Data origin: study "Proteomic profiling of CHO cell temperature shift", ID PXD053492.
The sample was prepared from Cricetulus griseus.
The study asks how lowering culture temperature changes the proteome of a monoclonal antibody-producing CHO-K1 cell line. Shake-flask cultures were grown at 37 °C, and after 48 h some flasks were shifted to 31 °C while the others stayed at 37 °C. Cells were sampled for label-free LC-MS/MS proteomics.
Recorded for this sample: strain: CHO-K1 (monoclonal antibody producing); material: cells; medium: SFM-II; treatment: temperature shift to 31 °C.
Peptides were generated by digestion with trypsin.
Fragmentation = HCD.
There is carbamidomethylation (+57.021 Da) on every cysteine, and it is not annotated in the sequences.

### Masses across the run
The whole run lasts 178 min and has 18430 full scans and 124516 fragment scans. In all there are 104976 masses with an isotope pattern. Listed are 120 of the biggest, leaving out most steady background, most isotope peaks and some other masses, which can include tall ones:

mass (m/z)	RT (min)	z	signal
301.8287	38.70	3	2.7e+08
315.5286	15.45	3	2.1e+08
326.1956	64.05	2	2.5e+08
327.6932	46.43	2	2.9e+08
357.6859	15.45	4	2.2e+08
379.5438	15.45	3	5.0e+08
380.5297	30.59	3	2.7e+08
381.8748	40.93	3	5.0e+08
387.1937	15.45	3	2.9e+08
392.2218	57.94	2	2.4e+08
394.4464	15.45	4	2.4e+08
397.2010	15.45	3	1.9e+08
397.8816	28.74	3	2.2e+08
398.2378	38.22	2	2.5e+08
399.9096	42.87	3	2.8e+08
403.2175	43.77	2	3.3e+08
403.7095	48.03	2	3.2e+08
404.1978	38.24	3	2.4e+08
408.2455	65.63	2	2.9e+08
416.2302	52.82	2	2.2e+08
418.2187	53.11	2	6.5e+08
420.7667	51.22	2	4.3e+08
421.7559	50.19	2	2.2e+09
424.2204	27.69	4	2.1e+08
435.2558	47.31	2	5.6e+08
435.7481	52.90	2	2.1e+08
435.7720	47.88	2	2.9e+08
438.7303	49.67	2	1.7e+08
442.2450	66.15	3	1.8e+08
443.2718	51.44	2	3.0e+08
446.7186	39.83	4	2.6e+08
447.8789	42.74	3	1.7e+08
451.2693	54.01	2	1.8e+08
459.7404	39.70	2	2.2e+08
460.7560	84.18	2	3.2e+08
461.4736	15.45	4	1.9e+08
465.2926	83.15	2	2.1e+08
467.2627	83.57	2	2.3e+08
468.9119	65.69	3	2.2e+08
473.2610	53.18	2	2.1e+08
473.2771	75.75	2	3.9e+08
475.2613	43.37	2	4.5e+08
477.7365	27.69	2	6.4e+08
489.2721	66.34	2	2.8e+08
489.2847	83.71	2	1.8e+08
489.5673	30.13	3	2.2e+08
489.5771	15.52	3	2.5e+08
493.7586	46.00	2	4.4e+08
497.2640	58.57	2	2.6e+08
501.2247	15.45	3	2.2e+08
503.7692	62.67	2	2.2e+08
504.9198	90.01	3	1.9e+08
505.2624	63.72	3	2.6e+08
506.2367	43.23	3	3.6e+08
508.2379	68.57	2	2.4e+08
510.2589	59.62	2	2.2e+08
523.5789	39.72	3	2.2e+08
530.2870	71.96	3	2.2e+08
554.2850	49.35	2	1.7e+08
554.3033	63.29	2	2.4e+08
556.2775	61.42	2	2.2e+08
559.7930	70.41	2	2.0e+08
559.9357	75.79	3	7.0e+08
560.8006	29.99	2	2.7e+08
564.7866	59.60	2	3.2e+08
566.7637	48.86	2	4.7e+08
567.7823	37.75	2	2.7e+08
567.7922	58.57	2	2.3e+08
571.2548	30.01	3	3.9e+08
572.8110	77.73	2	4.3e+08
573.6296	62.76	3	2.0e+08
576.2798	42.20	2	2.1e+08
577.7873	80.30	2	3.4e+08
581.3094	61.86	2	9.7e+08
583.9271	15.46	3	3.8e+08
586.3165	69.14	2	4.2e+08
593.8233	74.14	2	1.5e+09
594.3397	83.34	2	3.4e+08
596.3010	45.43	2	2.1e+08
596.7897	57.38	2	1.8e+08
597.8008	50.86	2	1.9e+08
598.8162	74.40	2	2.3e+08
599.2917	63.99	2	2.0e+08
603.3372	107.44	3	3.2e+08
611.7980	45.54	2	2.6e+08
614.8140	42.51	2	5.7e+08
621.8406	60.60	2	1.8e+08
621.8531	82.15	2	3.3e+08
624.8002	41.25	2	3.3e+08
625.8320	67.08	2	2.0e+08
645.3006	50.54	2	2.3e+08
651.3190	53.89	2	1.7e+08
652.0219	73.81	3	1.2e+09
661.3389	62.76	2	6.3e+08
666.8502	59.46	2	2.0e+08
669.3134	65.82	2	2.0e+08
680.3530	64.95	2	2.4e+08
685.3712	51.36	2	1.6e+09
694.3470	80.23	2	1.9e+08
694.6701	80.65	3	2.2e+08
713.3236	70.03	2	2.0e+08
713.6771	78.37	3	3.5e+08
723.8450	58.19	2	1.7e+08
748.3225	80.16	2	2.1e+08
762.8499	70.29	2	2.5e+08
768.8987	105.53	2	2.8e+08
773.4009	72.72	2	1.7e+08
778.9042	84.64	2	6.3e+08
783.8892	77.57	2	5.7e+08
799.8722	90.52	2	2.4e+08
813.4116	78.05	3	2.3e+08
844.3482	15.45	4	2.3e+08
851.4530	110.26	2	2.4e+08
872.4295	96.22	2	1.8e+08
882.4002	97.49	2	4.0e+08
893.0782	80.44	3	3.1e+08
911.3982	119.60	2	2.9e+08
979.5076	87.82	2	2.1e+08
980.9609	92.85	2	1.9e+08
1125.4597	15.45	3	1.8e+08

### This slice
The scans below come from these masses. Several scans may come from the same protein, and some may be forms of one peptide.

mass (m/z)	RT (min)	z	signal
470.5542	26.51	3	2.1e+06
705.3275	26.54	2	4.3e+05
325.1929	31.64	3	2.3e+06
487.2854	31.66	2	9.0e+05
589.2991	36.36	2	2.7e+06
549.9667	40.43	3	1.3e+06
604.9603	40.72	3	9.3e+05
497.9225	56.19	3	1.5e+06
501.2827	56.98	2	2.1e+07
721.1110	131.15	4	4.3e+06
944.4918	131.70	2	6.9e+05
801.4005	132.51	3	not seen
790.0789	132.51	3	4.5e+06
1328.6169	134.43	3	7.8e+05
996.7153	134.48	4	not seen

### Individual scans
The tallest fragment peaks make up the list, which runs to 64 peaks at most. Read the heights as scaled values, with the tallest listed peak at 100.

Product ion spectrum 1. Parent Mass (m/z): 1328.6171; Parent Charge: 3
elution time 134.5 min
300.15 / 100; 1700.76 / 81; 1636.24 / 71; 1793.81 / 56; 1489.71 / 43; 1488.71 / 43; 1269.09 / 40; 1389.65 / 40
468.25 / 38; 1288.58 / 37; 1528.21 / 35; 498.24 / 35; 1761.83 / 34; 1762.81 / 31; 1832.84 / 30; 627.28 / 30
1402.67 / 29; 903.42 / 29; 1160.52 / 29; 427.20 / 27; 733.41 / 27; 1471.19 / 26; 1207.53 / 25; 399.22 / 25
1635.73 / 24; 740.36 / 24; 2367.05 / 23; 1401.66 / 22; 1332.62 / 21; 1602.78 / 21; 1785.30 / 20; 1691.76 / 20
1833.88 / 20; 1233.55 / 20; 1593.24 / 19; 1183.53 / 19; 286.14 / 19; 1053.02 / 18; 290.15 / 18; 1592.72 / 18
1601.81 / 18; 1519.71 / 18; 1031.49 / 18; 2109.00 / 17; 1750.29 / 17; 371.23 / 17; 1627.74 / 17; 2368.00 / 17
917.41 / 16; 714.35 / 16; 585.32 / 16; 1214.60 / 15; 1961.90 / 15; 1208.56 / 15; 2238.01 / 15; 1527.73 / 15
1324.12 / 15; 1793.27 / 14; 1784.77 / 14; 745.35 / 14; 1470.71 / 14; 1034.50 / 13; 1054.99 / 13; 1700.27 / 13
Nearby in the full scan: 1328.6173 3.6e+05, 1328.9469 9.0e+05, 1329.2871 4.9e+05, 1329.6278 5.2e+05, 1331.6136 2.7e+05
Matched peaks: 300.15 (b3), 1489.71 (y12 isotope), 1488.71 (y12), 468.25 (b5-H2O), 1288.58 (y10), 498.24 (y4), 1761.83 (y14), 1832.84 (y15), 627.28 (y5), 1402.67 (y11 isotope), 903.42 (y7), 1160.52 (y9), 427.20 (y3), 1207.53 (b11), 399.22 (b4), 1635.73 (y27^2), 740.36 (y6), 1401.66 (y11), 1332.62 (y22^2), 1691.76 (y28-NH3^2), 1833.88 (y31-H2O^2), 1183.53 (y19^2), 286.14 (GEV internal), 290.15 (y2), 1601.81 (y13), 1519.71 (b14), 1031.49 (y8), 371.23 (a4), 714.35 (b7), 585.32 (b6), 1527.73 (y25^2), 1324.12 (y22-NH3^2), 1784.77 (y30-NH3^2), 1470.71 (y24^2), 1700.27 (y28^2)
Ranking:
* LGEVSVESENYIQAVEEFQACLSLQEQYLEAHDR | confident, 99%
From: Nuclear autoantigenic sperm protein (Nasp, A0A8C2QDE0)

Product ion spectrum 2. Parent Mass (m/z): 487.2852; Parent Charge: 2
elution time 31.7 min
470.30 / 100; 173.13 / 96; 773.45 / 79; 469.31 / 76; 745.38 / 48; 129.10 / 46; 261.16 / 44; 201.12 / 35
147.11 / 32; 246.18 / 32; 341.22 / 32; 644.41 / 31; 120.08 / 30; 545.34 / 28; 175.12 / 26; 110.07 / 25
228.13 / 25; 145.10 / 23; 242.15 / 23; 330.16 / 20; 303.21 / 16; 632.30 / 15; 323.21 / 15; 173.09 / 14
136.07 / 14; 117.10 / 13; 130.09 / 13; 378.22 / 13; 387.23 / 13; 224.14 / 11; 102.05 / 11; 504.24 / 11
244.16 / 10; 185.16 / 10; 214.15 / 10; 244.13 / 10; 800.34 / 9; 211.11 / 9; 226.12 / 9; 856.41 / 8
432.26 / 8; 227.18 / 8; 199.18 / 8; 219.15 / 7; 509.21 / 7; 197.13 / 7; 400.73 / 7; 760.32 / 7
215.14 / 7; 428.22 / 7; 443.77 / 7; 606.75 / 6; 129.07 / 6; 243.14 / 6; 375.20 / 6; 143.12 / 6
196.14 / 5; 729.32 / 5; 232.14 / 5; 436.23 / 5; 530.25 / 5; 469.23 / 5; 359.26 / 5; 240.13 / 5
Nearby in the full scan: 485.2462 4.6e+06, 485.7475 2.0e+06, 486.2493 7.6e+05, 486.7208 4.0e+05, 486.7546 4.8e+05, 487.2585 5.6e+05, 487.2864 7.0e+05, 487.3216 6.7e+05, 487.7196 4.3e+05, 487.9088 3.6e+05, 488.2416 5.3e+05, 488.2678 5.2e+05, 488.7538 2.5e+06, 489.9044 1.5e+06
Matched peaks: 470.30 (VIEK internal), 173.13 (a2), 773.45 (y6), 201.12 (b2), 644.41 (y5), 545.34 (y4), 175.12 (y1), 330.16 (b3), 303.21 (y2), 378.22 (y6-H2O^2), 387.23 (y6^2), 102.05 (imm E), 432.26 (y3), 443.77 (y7^2)
Ranking:
* SIEVIEKR | confident, 99%
From: Nuclear autoantigenic sperm protein (Nasp, A0A8C2QDE0)
Probably mixed in: VQLQEAER/2 at m/z 486.76, with 228.13 (b2), 341.22 (b3), 375.20 (y3), 504.24 (y4), 632.30 (y5), 745.38 (y6)

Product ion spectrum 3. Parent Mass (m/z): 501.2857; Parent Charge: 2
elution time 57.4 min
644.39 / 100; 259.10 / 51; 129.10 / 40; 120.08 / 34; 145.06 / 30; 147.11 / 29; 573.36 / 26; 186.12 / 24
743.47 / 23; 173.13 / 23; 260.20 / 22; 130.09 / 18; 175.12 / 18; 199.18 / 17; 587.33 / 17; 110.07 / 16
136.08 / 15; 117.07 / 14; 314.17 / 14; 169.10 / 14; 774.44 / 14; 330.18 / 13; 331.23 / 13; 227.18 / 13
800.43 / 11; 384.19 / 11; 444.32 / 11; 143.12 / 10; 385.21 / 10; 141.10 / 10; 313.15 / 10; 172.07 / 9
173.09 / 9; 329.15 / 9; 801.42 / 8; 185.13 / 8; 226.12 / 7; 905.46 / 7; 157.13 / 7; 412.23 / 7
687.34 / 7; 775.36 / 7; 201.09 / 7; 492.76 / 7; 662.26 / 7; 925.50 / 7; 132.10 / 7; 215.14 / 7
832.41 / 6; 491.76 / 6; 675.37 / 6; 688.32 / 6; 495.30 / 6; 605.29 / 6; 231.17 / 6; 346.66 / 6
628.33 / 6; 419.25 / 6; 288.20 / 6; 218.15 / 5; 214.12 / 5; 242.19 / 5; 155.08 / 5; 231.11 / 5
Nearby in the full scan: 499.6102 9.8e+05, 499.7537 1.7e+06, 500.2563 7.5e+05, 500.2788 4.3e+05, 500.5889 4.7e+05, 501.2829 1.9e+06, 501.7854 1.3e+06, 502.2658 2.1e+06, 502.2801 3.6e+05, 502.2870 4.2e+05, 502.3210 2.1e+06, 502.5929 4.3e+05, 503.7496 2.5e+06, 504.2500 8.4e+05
Matched peaks: 644.39 (y6), 259.10 (b3), 129.10 (y1-H2O), 145.06 (b2), 147.11 (y1), 573.36 (y5), 743.47 (y7), 260.20 (y2), 130.09 (y1-NH3), 117.07 (a2), 314.17 (AEL internal), 331.23 (y3), 444.32 (y4), 385.21 (AELA internal), 242.19 (y2-H2O), 231.11 (a3)
Ranking:
* SGNVAELALK | confident, 99%
From: Nuclear autoantigenic sperm protein (Nasp, A0A8C2QDE0)

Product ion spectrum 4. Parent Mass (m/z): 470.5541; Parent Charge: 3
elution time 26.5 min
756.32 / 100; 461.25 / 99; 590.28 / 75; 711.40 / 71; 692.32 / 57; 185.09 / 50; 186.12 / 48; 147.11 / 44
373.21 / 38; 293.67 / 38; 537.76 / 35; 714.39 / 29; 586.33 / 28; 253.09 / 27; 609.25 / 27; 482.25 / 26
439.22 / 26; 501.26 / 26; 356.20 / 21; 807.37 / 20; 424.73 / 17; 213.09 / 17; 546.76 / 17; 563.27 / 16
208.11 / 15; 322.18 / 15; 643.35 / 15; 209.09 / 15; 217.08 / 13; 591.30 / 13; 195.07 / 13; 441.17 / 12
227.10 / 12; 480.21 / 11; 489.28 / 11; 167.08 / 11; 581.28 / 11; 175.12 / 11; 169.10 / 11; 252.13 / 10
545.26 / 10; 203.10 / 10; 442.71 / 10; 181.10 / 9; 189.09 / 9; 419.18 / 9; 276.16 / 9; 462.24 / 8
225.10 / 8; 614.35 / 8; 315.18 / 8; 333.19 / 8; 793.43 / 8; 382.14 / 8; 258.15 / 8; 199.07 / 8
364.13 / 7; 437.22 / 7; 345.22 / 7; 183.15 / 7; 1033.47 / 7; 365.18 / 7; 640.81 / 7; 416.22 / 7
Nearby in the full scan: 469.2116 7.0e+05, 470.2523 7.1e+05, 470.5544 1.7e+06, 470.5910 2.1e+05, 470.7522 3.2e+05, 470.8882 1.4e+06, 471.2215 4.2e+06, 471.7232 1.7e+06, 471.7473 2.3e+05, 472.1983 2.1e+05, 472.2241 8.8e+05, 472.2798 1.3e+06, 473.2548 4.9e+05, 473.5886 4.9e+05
Matched peaks: 590.28 (y11^2), 711.40 (y7), 147.11 (y1), 373.21 (y3), 537.76 (y10-H2O^2), 482.25 (y9^2), 501.26 (y5), 356.20 (y7^2), 424.73 (y8^2), 213.09 (b2-H2O), 546.76 (y10^2), 581.28 (y11-H2O^2), 203.10 (a2), 276.16 (y2), 614.35 (y6), 258.15 (y2-H2O), 640.81 (y12^2), 416.22 (y8-NH3^2)
Ranking:
* ETSEDHPIGAPEK | confident, 99%
From: Nuclear autoantigenic sperm protein (Nasp, A0A8C2QDE0)
Probably mixed in: QPAGPGSGIR/2 at m/z 470.25, with 175.12 (y1), 345.22 (y3), 489.28 (y5), 586.33 (y6), 643.35 (y7), 714.39 (y8)

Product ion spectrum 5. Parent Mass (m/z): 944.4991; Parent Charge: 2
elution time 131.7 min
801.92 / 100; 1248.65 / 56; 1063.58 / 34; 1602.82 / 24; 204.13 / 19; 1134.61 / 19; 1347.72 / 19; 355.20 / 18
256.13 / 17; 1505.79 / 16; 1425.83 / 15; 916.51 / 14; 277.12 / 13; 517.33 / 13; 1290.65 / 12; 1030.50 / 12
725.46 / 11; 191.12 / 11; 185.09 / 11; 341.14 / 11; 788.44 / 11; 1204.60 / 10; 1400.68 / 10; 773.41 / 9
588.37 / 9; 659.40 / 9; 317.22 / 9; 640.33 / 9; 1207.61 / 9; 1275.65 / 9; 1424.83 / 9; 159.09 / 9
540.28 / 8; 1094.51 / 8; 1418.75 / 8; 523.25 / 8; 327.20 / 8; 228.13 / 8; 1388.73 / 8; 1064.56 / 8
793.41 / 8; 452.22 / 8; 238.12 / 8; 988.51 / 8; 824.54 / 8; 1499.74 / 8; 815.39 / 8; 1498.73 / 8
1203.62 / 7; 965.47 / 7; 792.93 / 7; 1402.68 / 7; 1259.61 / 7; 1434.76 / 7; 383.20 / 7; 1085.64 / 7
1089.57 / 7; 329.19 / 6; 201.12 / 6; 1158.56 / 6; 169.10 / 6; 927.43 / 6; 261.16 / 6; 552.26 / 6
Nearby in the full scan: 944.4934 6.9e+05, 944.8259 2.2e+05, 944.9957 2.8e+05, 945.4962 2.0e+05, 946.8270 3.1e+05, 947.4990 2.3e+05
Matched peaks: 801.92 (y16^2), 1248.65 (y12), 1063.58 (y10), 1602.82 (y16), 204.13 (y2), 1134.61 (y11), 1347.72 (y13), 355.20 (a4), 256.13 (PSA internal), 1505.79 (y15), 916.51 (y9), 517.33 (y5), 185.09 (PS internal), 788.44 (y8), 588.37 (y6), 659.40 (y7), 317.22 (y3), 640.33 (b7), 540.28 (PSAVNA internal), 1418.75 (y14), 523.25 (b6-H2O), 793.41 (y16-NH3^2), 452.22 (b5-H2O), 238.12 (PSA-H2O internal), 792.93 (y16-H2O^2), 383.20 (b4), 201.12 (SL internal)
Ranking:
* GDIPSAVNAFQEAASLLGK | fairly confident, 90%
From: Nuclear autoantigenic sperm protein (Nasp, A0A8C2QDE0)

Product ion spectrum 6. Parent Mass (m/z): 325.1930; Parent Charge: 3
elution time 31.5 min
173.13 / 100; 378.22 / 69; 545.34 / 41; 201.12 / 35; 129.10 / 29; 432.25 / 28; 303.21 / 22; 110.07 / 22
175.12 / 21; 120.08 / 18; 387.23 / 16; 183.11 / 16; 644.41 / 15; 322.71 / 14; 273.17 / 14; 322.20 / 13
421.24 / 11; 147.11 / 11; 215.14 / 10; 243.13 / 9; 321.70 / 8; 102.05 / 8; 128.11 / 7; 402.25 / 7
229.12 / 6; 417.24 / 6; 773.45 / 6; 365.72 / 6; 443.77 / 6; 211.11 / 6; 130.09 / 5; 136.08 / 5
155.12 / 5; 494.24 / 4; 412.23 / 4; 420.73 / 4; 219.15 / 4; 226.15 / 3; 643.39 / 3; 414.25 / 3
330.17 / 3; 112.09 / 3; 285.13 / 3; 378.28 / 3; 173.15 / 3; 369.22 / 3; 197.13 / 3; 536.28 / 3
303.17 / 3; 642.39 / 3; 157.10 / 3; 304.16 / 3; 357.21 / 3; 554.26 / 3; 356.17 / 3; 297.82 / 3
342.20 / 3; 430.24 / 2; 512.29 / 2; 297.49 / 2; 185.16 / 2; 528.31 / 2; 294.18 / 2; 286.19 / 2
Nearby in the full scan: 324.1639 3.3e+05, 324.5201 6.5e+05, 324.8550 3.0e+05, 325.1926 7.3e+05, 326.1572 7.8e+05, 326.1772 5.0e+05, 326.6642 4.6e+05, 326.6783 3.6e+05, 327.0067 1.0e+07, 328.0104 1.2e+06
The same neutral mass as scan 2, at another charge and at about the same time. Shared peaks include scan 2's y1, y2, y3, y4, y5, y6, y6^2 and y7^2.
Matched peaks: 173.13 (a2), 378.22 (y6-H2O^2), 545.34 (y4), 201.12 (b2), 432.25 (y3), 303.21 (y2), 175.12 (y1), 387.23 (y6^2), 183.11 (b2-H2O), 644.41 (y5), 322.71 (y5^2), 273.17 (y4^2), 215.14 (IE-CO internal), 243.13 (IE internal), 102.05 (imm E), 229.12 (EV internal), 773.45 (y6), 443.77 (y7^2), 211.11 (EV-H2O internal), 414.25 (y3-H2O), 330.17 (b3), 112.09 (imm R-NH3), 342.20 (IEV internal), 286.19 (y2-NH3)
Ranking:
* SIEVIEKR | confident, 99%
From: Nuclear autoantigenic sperm protein (Nasp, A0A8C2QDE0)

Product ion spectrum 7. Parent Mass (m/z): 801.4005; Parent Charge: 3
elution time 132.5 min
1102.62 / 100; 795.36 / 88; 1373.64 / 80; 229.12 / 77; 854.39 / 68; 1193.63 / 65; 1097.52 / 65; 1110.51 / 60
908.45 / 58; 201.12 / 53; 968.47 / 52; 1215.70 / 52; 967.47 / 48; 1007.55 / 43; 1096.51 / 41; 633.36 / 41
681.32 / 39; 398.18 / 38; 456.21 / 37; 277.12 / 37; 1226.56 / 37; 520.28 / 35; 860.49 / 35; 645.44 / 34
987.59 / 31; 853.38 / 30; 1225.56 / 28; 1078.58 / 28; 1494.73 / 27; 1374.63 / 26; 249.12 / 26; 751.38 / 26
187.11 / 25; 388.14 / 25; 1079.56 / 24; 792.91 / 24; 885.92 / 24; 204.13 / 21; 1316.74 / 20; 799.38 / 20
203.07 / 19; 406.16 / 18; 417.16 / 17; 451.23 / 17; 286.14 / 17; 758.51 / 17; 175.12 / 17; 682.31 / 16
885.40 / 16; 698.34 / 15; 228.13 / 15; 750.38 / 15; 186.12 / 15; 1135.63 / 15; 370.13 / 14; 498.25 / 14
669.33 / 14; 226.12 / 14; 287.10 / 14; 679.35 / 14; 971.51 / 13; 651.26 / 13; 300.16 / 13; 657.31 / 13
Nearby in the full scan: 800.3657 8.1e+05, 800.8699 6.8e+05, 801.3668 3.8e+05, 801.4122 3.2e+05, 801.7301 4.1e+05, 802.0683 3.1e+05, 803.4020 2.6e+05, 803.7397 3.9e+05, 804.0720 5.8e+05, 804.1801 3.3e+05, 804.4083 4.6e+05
Matched peaks: 795.36 (b8), 1193.63 (y10), 1110.51 (b11), 908.45 (b9), 1007.55 (y8), 633.36 (y5), 681.32 (b7), 456.21 (b5), 520.28 (y4), 860.49 (y7), 1078.58 (y9), 1494.73 (y13), 417.16 (SDVD internal), 286.14 (VDA internal)
Ranking:
* VPSGDPQNISDVDAFNLLLEMK | confident, 98%
From: TraB domain containing (Trabd, G3I2V0)

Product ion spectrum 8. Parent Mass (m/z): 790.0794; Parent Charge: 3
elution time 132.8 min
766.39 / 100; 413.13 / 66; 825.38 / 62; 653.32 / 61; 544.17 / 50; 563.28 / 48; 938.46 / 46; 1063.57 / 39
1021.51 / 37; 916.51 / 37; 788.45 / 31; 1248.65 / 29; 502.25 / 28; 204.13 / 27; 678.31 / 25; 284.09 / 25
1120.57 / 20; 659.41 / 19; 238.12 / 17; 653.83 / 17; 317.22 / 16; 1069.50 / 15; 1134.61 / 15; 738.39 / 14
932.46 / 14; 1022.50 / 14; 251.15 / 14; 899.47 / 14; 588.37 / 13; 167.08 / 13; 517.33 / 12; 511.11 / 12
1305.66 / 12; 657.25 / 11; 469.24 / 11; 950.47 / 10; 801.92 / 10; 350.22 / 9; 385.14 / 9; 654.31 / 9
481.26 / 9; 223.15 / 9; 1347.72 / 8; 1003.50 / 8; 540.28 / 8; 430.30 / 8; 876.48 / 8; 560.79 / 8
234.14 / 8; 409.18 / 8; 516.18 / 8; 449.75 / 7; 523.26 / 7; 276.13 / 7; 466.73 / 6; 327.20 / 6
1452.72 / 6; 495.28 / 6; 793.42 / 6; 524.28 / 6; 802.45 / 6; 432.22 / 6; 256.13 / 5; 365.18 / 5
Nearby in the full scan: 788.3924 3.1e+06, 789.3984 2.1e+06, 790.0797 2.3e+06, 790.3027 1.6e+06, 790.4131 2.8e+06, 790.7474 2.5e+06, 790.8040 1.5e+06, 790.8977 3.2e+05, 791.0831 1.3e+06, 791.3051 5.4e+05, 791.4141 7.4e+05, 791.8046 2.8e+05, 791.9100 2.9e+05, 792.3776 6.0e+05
Against scan 5, this peptide measures about 480.23 Da heavier. Shared peaks include scan 5's y7, y8, y9, y10, y11, y12, y13 and y16^2. Shifted by that mass: scan 5's b7 to 1120.57 (b11 here).
Matched peaks: 766.39 (b7), 1063.57 (y10), 1021.51 (b10), 916.51 (y9), 788.45 (y8), 1248.65 (y12), 502.25 (b10-H2O^2), 204.13 (y2), 1120.57 (b11), 659.41 (y7), 238.12 (PSA-H2O internal), 317.22 (y3), 1134.61 (y11), 738.39 (a7), 932.46 (b9-H2O), 251.15 (b2), 899.47 (y9-NH3), 588.37 (y6), 517.33 (y5), 1305.66 (b13), 469.24 (PSAVN internal), 950.47 (b9), 801.92 (y16^2), 350.22 (b3), 481.26 (b4), 223.15 (a2), 1347.72 (y13), 1003.50 (b10-H2O), 540.28 (PSAVNA internal), 430.30 (y4), 560.79 (b11^2), 449.75 (y9-H2O^2), 276.13 (FQ internal), 466.73 (b9-H2O^2), 1452.72 (b14), 793.42 (y16-NH3^2), 432.22 (b8^2), 256.13 (PSA internal)
Ranking:
* HLVMGDIPSAVNAFQEAASLLGK | confident, 99%
From: Nuclear autoantigenic sperm protein (Nasp, A0A8C2QDE0)

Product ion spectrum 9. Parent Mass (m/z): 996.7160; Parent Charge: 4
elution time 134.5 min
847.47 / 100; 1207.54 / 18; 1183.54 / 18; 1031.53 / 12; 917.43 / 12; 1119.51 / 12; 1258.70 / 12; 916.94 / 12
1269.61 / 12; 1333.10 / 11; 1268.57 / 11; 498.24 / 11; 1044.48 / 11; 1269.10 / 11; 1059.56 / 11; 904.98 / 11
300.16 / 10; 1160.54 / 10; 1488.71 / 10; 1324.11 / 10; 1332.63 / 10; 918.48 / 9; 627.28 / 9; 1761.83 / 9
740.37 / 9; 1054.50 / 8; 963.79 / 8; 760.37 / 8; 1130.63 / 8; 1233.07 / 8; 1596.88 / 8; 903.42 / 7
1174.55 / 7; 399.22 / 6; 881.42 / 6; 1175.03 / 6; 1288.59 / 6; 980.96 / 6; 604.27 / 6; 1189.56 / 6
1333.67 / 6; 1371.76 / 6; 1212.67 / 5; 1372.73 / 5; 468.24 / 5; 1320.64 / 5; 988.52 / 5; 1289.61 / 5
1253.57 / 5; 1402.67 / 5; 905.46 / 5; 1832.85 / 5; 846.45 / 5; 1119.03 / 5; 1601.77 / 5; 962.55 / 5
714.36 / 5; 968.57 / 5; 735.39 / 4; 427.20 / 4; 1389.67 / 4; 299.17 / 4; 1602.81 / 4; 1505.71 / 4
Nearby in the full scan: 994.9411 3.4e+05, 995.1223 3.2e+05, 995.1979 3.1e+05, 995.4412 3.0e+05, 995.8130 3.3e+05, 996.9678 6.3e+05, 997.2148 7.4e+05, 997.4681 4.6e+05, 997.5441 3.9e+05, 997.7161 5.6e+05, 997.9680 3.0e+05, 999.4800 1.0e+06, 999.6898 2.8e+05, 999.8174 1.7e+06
Same neutral mass as scan 1, in a different charge state and at about the same time. Shared peaks include that scan's y7, y9, y10, y12, y14, y15, y19^2 and y22^2.
Matched peaks: 1207.54 (b11), 1183.54 (y19^2), 916.94 (y15^2), 1268.57 (y21^2), 498.24 (y4), 1044.48 (b10), 300.16 (b3), 1160.54 (y9), 1488.71 (y12), 1324.11 (y22-NH3^2), 1332.63 (y22^2), 627.28 (y5), 1761.83 (y14), 740.37 (y6), 1054.50 (y17^2), 1233.07 (y20^2), 903.42 (y7), 1174.55 (y19-H2O^2), 399.22 (b4), 881.42 (y14^2), 1175.03 (y19-NH3^2), 1288.59 (y10), 980.96 (y16^2), 1189.56 (b11-H2O), 468.24 (b5-H2O), 1320.64 (b12), 1832.85 (y15), 1119.03 (y18^2), 1601.77 (y13), 714.36 (b7), 427.20 (y3), 299.17 (QAV internal)
Ranking:
* LGEVSVESENYIQAVEEFQACLSLQEQYLEAHDR | confident, 99%
From: Nuclear autoantigenic sperm protein (Nasp, A0A8C2QDE0)

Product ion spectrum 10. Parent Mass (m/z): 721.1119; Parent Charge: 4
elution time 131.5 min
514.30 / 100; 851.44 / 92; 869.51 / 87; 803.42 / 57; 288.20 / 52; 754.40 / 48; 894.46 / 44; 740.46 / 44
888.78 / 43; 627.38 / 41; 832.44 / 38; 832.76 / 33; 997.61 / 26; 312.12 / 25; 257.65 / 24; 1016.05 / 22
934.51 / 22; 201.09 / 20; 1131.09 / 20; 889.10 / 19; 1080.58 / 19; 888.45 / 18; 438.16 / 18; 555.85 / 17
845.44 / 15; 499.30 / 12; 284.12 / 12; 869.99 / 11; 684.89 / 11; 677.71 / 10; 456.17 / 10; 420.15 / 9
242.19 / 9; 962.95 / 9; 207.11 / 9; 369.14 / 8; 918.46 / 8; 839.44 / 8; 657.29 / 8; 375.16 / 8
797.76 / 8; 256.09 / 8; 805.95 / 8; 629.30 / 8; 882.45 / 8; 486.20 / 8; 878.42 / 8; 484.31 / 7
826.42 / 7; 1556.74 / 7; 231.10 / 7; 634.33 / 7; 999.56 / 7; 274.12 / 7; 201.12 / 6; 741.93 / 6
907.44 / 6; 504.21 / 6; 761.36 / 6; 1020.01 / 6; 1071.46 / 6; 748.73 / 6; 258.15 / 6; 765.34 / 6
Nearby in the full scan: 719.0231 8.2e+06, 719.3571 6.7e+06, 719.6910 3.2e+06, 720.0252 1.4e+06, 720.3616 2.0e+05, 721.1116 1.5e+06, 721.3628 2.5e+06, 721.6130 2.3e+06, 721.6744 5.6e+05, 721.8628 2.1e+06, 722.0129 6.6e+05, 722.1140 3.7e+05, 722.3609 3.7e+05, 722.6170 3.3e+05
Matched peaks: 514.30 (y4), 851.44 (y21^3), 869.51 (y7), 803.42 (y19^3), 288.20 (y2), 754.40 (y18^3), 894.46 (y22^3), 740.46 (y6), 627.38 (y5), 832.44 (y20^3), 997.61 (y8), 312.12 (b3-H2O), 257.65 (y4^2), 1016.05 (y16^2), 934.51 (y15^2), 201.09 (b2), 1131.09 (y18^2), 1080.58 (y17^2), 555.85 (y9^2), 499.30 (y8^2), 869.99 (y14^2), 684.89 (y11^2), 677.71 (y16^3), 456.17 (b5-H2O), 242.19 (LK internal), 369.14 (b4-H2O), 805.95 (y13^2), 484.31 (LKEL internal), 231.10 (TE internal)
Ranking:
* EAEGSFTEYEKEIEELKELLPEIR | confident, 99%
From: Nuclear autoantigenic sperm protein (Nasp, A0A8C2QDE0)

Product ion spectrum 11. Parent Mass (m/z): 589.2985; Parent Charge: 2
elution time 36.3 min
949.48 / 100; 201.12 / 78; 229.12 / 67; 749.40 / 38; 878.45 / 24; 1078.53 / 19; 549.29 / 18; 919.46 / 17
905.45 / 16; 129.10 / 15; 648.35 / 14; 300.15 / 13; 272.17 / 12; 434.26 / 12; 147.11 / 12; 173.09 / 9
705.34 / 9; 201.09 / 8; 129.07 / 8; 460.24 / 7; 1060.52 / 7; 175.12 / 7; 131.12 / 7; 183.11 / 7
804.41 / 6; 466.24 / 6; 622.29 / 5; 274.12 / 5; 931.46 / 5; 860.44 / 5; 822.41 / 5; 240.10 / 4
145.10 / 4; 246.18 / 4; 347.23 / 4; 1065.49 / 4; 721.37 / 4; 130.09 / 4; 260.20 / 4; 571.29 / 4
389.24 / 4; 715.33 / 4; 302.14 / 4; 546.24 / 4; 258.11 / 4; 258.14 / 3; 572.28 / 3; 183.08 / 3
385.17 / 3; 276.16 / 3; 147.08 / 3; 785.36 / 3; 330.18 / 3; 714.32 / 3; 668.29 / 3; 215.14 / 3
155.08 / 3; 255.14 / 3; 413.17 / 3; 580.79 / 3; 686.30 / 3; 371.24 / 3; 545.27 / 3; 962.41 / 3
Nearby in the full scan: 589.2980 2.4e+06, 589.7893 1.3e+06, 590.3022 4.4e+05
Matched peaks: 949.48 (y9), 201.12 (a2), 229.12 (b2), 749.40 (y7), 878.45 (y8), 1078.53 (y10), 549.29 (y5), 129.10 (y1-H2O), 648.35 (y6), 300.15 (b3), 434.26 (y4), 147.11 (y1), 173.09 (EA-CO internal), 201.09 (EA internal), 1060.52 (y10-H2O), 466.24 (y9-H2O^2), 860.44 (y8-H2O), 246.18 (y2), 347.23 (y3), 130.09 (y1-NH3), 302.14 (AET internal), 183.08 (EA-H2O internal), 580.79 (parent-NH3^2)
Ranking:
* VEAETVDSTVK | confident, 99%
From: Nuclear autoantigenic sperm protein (Nasp, A0A8C2QDE0)

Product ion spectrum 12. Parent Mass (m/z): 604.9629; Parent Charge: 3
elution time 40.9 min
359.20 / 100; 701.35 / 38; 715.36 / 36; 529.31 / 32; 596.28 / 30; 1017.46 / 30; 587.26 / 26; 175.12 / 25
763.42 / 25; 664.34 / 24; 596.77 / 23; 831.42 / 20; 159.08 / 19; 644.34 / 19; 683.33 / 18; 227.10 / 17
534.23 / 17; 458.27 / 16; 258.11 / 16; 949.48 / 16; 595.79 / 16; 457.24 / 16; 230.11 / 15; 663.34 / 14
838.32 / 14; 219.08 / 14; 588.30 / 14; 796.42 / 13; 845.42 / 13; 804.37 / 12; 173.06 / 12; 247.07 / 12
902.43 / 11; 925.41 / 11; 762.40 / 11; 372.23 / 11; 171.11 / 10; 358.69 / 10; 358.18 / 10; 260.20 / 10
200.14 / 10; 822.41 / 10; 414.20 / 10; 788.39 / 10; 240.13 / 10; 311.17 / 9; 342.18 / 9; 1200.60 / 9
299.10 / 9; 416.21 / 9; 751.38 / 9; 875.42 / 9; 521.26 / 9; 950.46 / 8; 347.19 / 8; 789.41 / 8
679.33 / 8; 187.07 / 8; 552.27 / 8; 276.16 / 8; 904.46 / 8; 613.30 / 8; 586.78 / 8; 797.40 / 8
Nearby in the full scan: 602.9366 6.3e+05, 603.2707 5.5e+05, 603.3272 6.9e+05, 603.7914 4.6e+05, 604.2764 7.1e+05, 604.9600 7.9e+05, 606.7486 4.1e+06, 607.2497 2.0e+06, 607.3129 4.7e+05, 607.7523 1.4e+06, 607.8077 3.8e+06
Matched peaks: 359.20 (y3), 701.35 (y7), 529.31 (y5), 1017.46 (y11), 175.12 (y1), 644.34 (y6), 683.33 (b6), 458.27 (y4), 457.24 (b4), 796.42 (b7), 845.42 (y9), 902.43 (y10), 200.14 (b2), 414.20 (y9-H2O^2), 788.39 (y8), 311.17 (b3-NH3), 342.18 (b6^2), 950.46 (b9-H2O)
Ranking:
* AKQEPELN[Deamidated]GGSGDAVPSR | fairly confident, 90%
* AKQEPELNGGSGDAVPSR as its M+1 isotope | doubtful, 10%
From: Nuclear autoantigenic sperm protein (Nasp, A0A8C2QDE0)

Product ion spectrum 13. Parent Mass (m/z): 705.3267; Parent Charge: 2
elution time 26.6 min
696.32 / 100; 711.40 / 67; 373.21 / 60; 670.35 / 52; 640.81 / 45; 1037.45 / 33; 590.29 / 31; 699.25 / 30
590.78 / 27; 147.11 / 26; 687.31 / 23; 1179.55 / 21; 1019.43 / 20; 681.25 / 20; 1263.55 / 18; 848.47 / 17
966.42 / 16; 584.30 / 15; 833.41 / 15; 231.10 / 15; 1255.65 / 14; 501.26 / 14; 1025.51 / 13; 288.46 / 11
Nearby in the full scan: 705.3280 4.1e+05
The same neutral mass as scan 4, in a different charge state and at about the same time. Shared peaks include that scan's y1, y3, y5, y7, y11^2 and y12^2.
Matched peaks: 696.32 (parent-H2O^2), 711.40 (y7), 373.21 (y3), 640.81 (y12^2), 1037.45 (b10), 590.29 (y11^2), 699.25 (b6), 147.11 (y1), 1179.55 (y11), 1019.43 (b10-H2O), 681.25 (b6-H2O), 1263.55 (b12), 848.47 (y8), 966.42 (b9), 231.10 (b2), 501.26 (y5)
Ranking:
* ETSEDHPIGAPEK | confident, 99%
From: Nuclear autoantigenic sperm protein (Nasp, A0A8C2QDE0)

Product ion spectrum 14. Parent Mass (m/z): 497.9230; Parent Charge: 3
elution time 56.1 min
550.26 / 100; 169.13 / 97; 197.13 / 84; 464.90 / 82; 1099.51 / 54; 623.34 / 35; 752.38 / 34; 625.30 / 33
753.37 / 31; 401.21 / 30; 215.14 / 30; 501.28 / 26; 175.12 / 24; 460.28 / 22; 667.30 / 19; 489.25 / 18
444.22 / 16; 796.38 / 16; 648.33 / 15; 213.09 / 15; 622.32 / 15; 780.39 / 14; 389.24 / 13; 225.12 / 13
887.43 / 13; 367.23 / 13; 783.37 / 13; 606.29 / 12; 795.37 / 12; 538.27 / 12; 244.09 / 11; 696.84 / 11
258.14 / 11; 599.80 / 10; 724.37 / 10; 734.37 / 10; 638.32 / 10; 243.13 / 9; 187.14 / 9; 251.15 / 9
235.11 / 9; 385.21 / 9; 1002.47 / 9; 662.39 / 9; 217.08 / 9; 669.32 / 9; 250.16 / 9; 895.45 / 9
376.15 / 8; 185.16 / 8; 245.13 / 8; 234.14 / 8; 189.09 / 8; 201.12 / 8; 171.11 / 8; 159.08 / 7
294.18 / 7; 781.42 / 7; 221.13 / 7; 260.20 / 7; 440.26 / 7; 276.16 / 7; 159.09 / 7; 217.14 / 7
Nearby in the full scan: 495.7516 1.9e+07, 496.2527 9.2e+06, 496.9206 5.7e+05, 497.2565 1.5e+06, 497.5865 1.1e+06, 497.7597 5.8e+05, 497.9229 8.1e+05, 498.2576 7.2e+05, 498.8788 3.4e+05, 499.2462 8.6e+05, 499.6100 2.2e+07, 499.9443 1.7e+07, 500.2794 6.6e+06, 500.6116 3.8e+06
Matched peaks: 550.26 (y9^2), 169.13 (a2), 197.13 (b2), 464.90 (y12^3), 1099.51 (y9), 625.30 (y5), 401.21 (y3), 175.12 (y1), 444.22 (y7^2), 648.33 (y11^2), 213.09 (PD internal), 887.43 (y7), 538.27 (y4), 696.84 (y12^2), 599.80 (y10^2), 724.37 (y6), 1002.47 (y8), 669.32 (PPVPDY internal), 376.15 (PDY internal), 294.18 (b3)
Ranking:
* VPPVPDYVSHPER | confident, 99%
From: U5 small nuclear ribonucleoprotein TSSC4 (Tssc4, A0A9J7FSW6)

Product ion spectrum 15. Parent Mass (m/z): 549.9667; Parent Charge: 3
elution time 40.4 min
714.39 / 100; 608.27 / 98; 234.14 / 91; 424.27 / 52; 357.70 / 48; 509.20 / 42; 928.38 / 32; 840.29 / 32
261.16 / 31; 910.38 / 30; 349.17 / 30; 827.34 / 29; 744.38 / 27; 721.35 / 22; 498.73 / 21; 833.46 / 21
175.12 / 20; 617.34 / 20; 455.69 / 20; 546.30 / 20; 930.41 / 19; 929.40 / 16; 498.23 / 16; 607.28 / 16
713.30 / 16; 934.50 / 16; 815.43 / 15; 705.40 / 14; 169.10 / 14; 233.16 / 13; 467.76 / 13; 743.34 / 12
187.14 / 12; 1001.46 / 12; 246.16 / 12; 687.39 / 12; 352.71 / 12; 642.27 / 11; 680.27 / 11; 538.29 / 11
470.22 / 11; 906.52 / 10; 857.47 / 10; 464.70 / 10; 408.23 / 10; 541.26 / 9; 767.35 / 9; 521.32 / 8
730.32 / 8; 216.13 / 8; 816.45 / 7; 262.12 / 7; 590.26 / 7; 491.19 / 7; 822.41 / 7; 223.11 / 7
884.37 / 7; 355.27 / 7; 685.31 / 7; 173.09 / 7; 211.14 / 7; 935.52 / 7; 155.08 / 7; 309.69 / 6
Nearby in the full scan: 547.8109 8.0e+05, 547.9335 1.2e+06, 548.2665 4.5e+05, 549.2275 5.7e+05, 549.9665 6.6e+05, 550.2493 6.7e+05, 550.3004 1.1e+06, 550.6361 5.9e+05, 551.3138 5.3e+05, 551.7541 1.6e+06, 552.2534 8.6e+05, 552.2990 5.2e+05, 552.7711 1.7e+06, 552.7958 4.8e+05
Matched peaks: 714.39 (y7), 424.27 (b4), 357.70 (y7^2), 261.16 (b5^2), 833.46 (b8), 175.12 (y1), 617.34 (y6), 546.30 (y5), 934.50 (b9), 815.43 (y8), 705.40 (b7), 467.76 (b9^2), 687.39 (b7-H2O), 906.52 (a9), 408.23 (y8^2), 521.32 (b5), 816.45 (b8-NH3), 309.69 (b6^2)
Ranking:
* RPVAPPSQTPAGNLSR | confident, 99%
From: U5 small nuclear ribonucleoprotein TSSC4 (Tssc4, A0A9J7FSW6)

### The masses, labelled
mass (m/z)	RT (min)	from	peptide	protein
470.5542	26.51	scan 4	ETSEDHPIGAPEK	Nasp
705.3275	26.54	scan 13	ETSEDHPIGAPEK	Nasp
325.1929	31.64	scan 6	SIEVIEKR	Nasp
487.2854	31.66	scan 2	SIEVIEKR	Nasp
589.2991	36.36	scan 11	VEAETVDSTVK	Nasp
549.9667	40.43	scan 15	RPVAPPSQTPAGNLSR	Tssc4
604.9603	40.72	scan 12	AKQEPELN[Deamidated]GGSGDAVPSR	Nasp
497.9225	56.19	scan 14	VPPVPDYVSHPER	Tssc4
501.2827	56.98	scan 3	SGNVAELALK	Nasp
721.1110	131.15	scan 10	EAEGSFTEYEKEIEELKELLPEIR	Nasp
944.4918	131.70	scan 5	GDIPSAVNAFQEAASLLGK	Nasp
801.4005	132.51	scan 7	VPSGDPQNISDVDAFNLLLEMK	Trabd
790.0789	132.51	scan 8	HLVMGDIPSAVNAFQEAASLLGK	Nasp
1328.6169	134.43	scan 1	LGEVSVESENYIQAVEEFQACLSLQEQYLEAHDR	Nasp
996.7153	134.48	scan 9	LGEVSVESENYIQAVEEFQACLSLQEQYLEAHDR	Nasp

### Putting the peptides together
- Scans 1, 2, 3, 4, 5, 6, 8, 9, 10, 11, 12 and 13: 9 peptides of Nuclear autoantigenic sperm protein (Nasp, A0A8C2QDE0). These scans cover residues 53-75, 274-286, 293-303, 530-563, 592-599, 609-632, 644-653 and 717-734 of its 777 residues.
- Scans 14 and 15: 2 peptides of U5 small nuclear ribonucleoprotein TSSC4 (Tssc4, A0A9J7FSW6). These scans cover residues 121-136 and 146-158 of its 317 residues.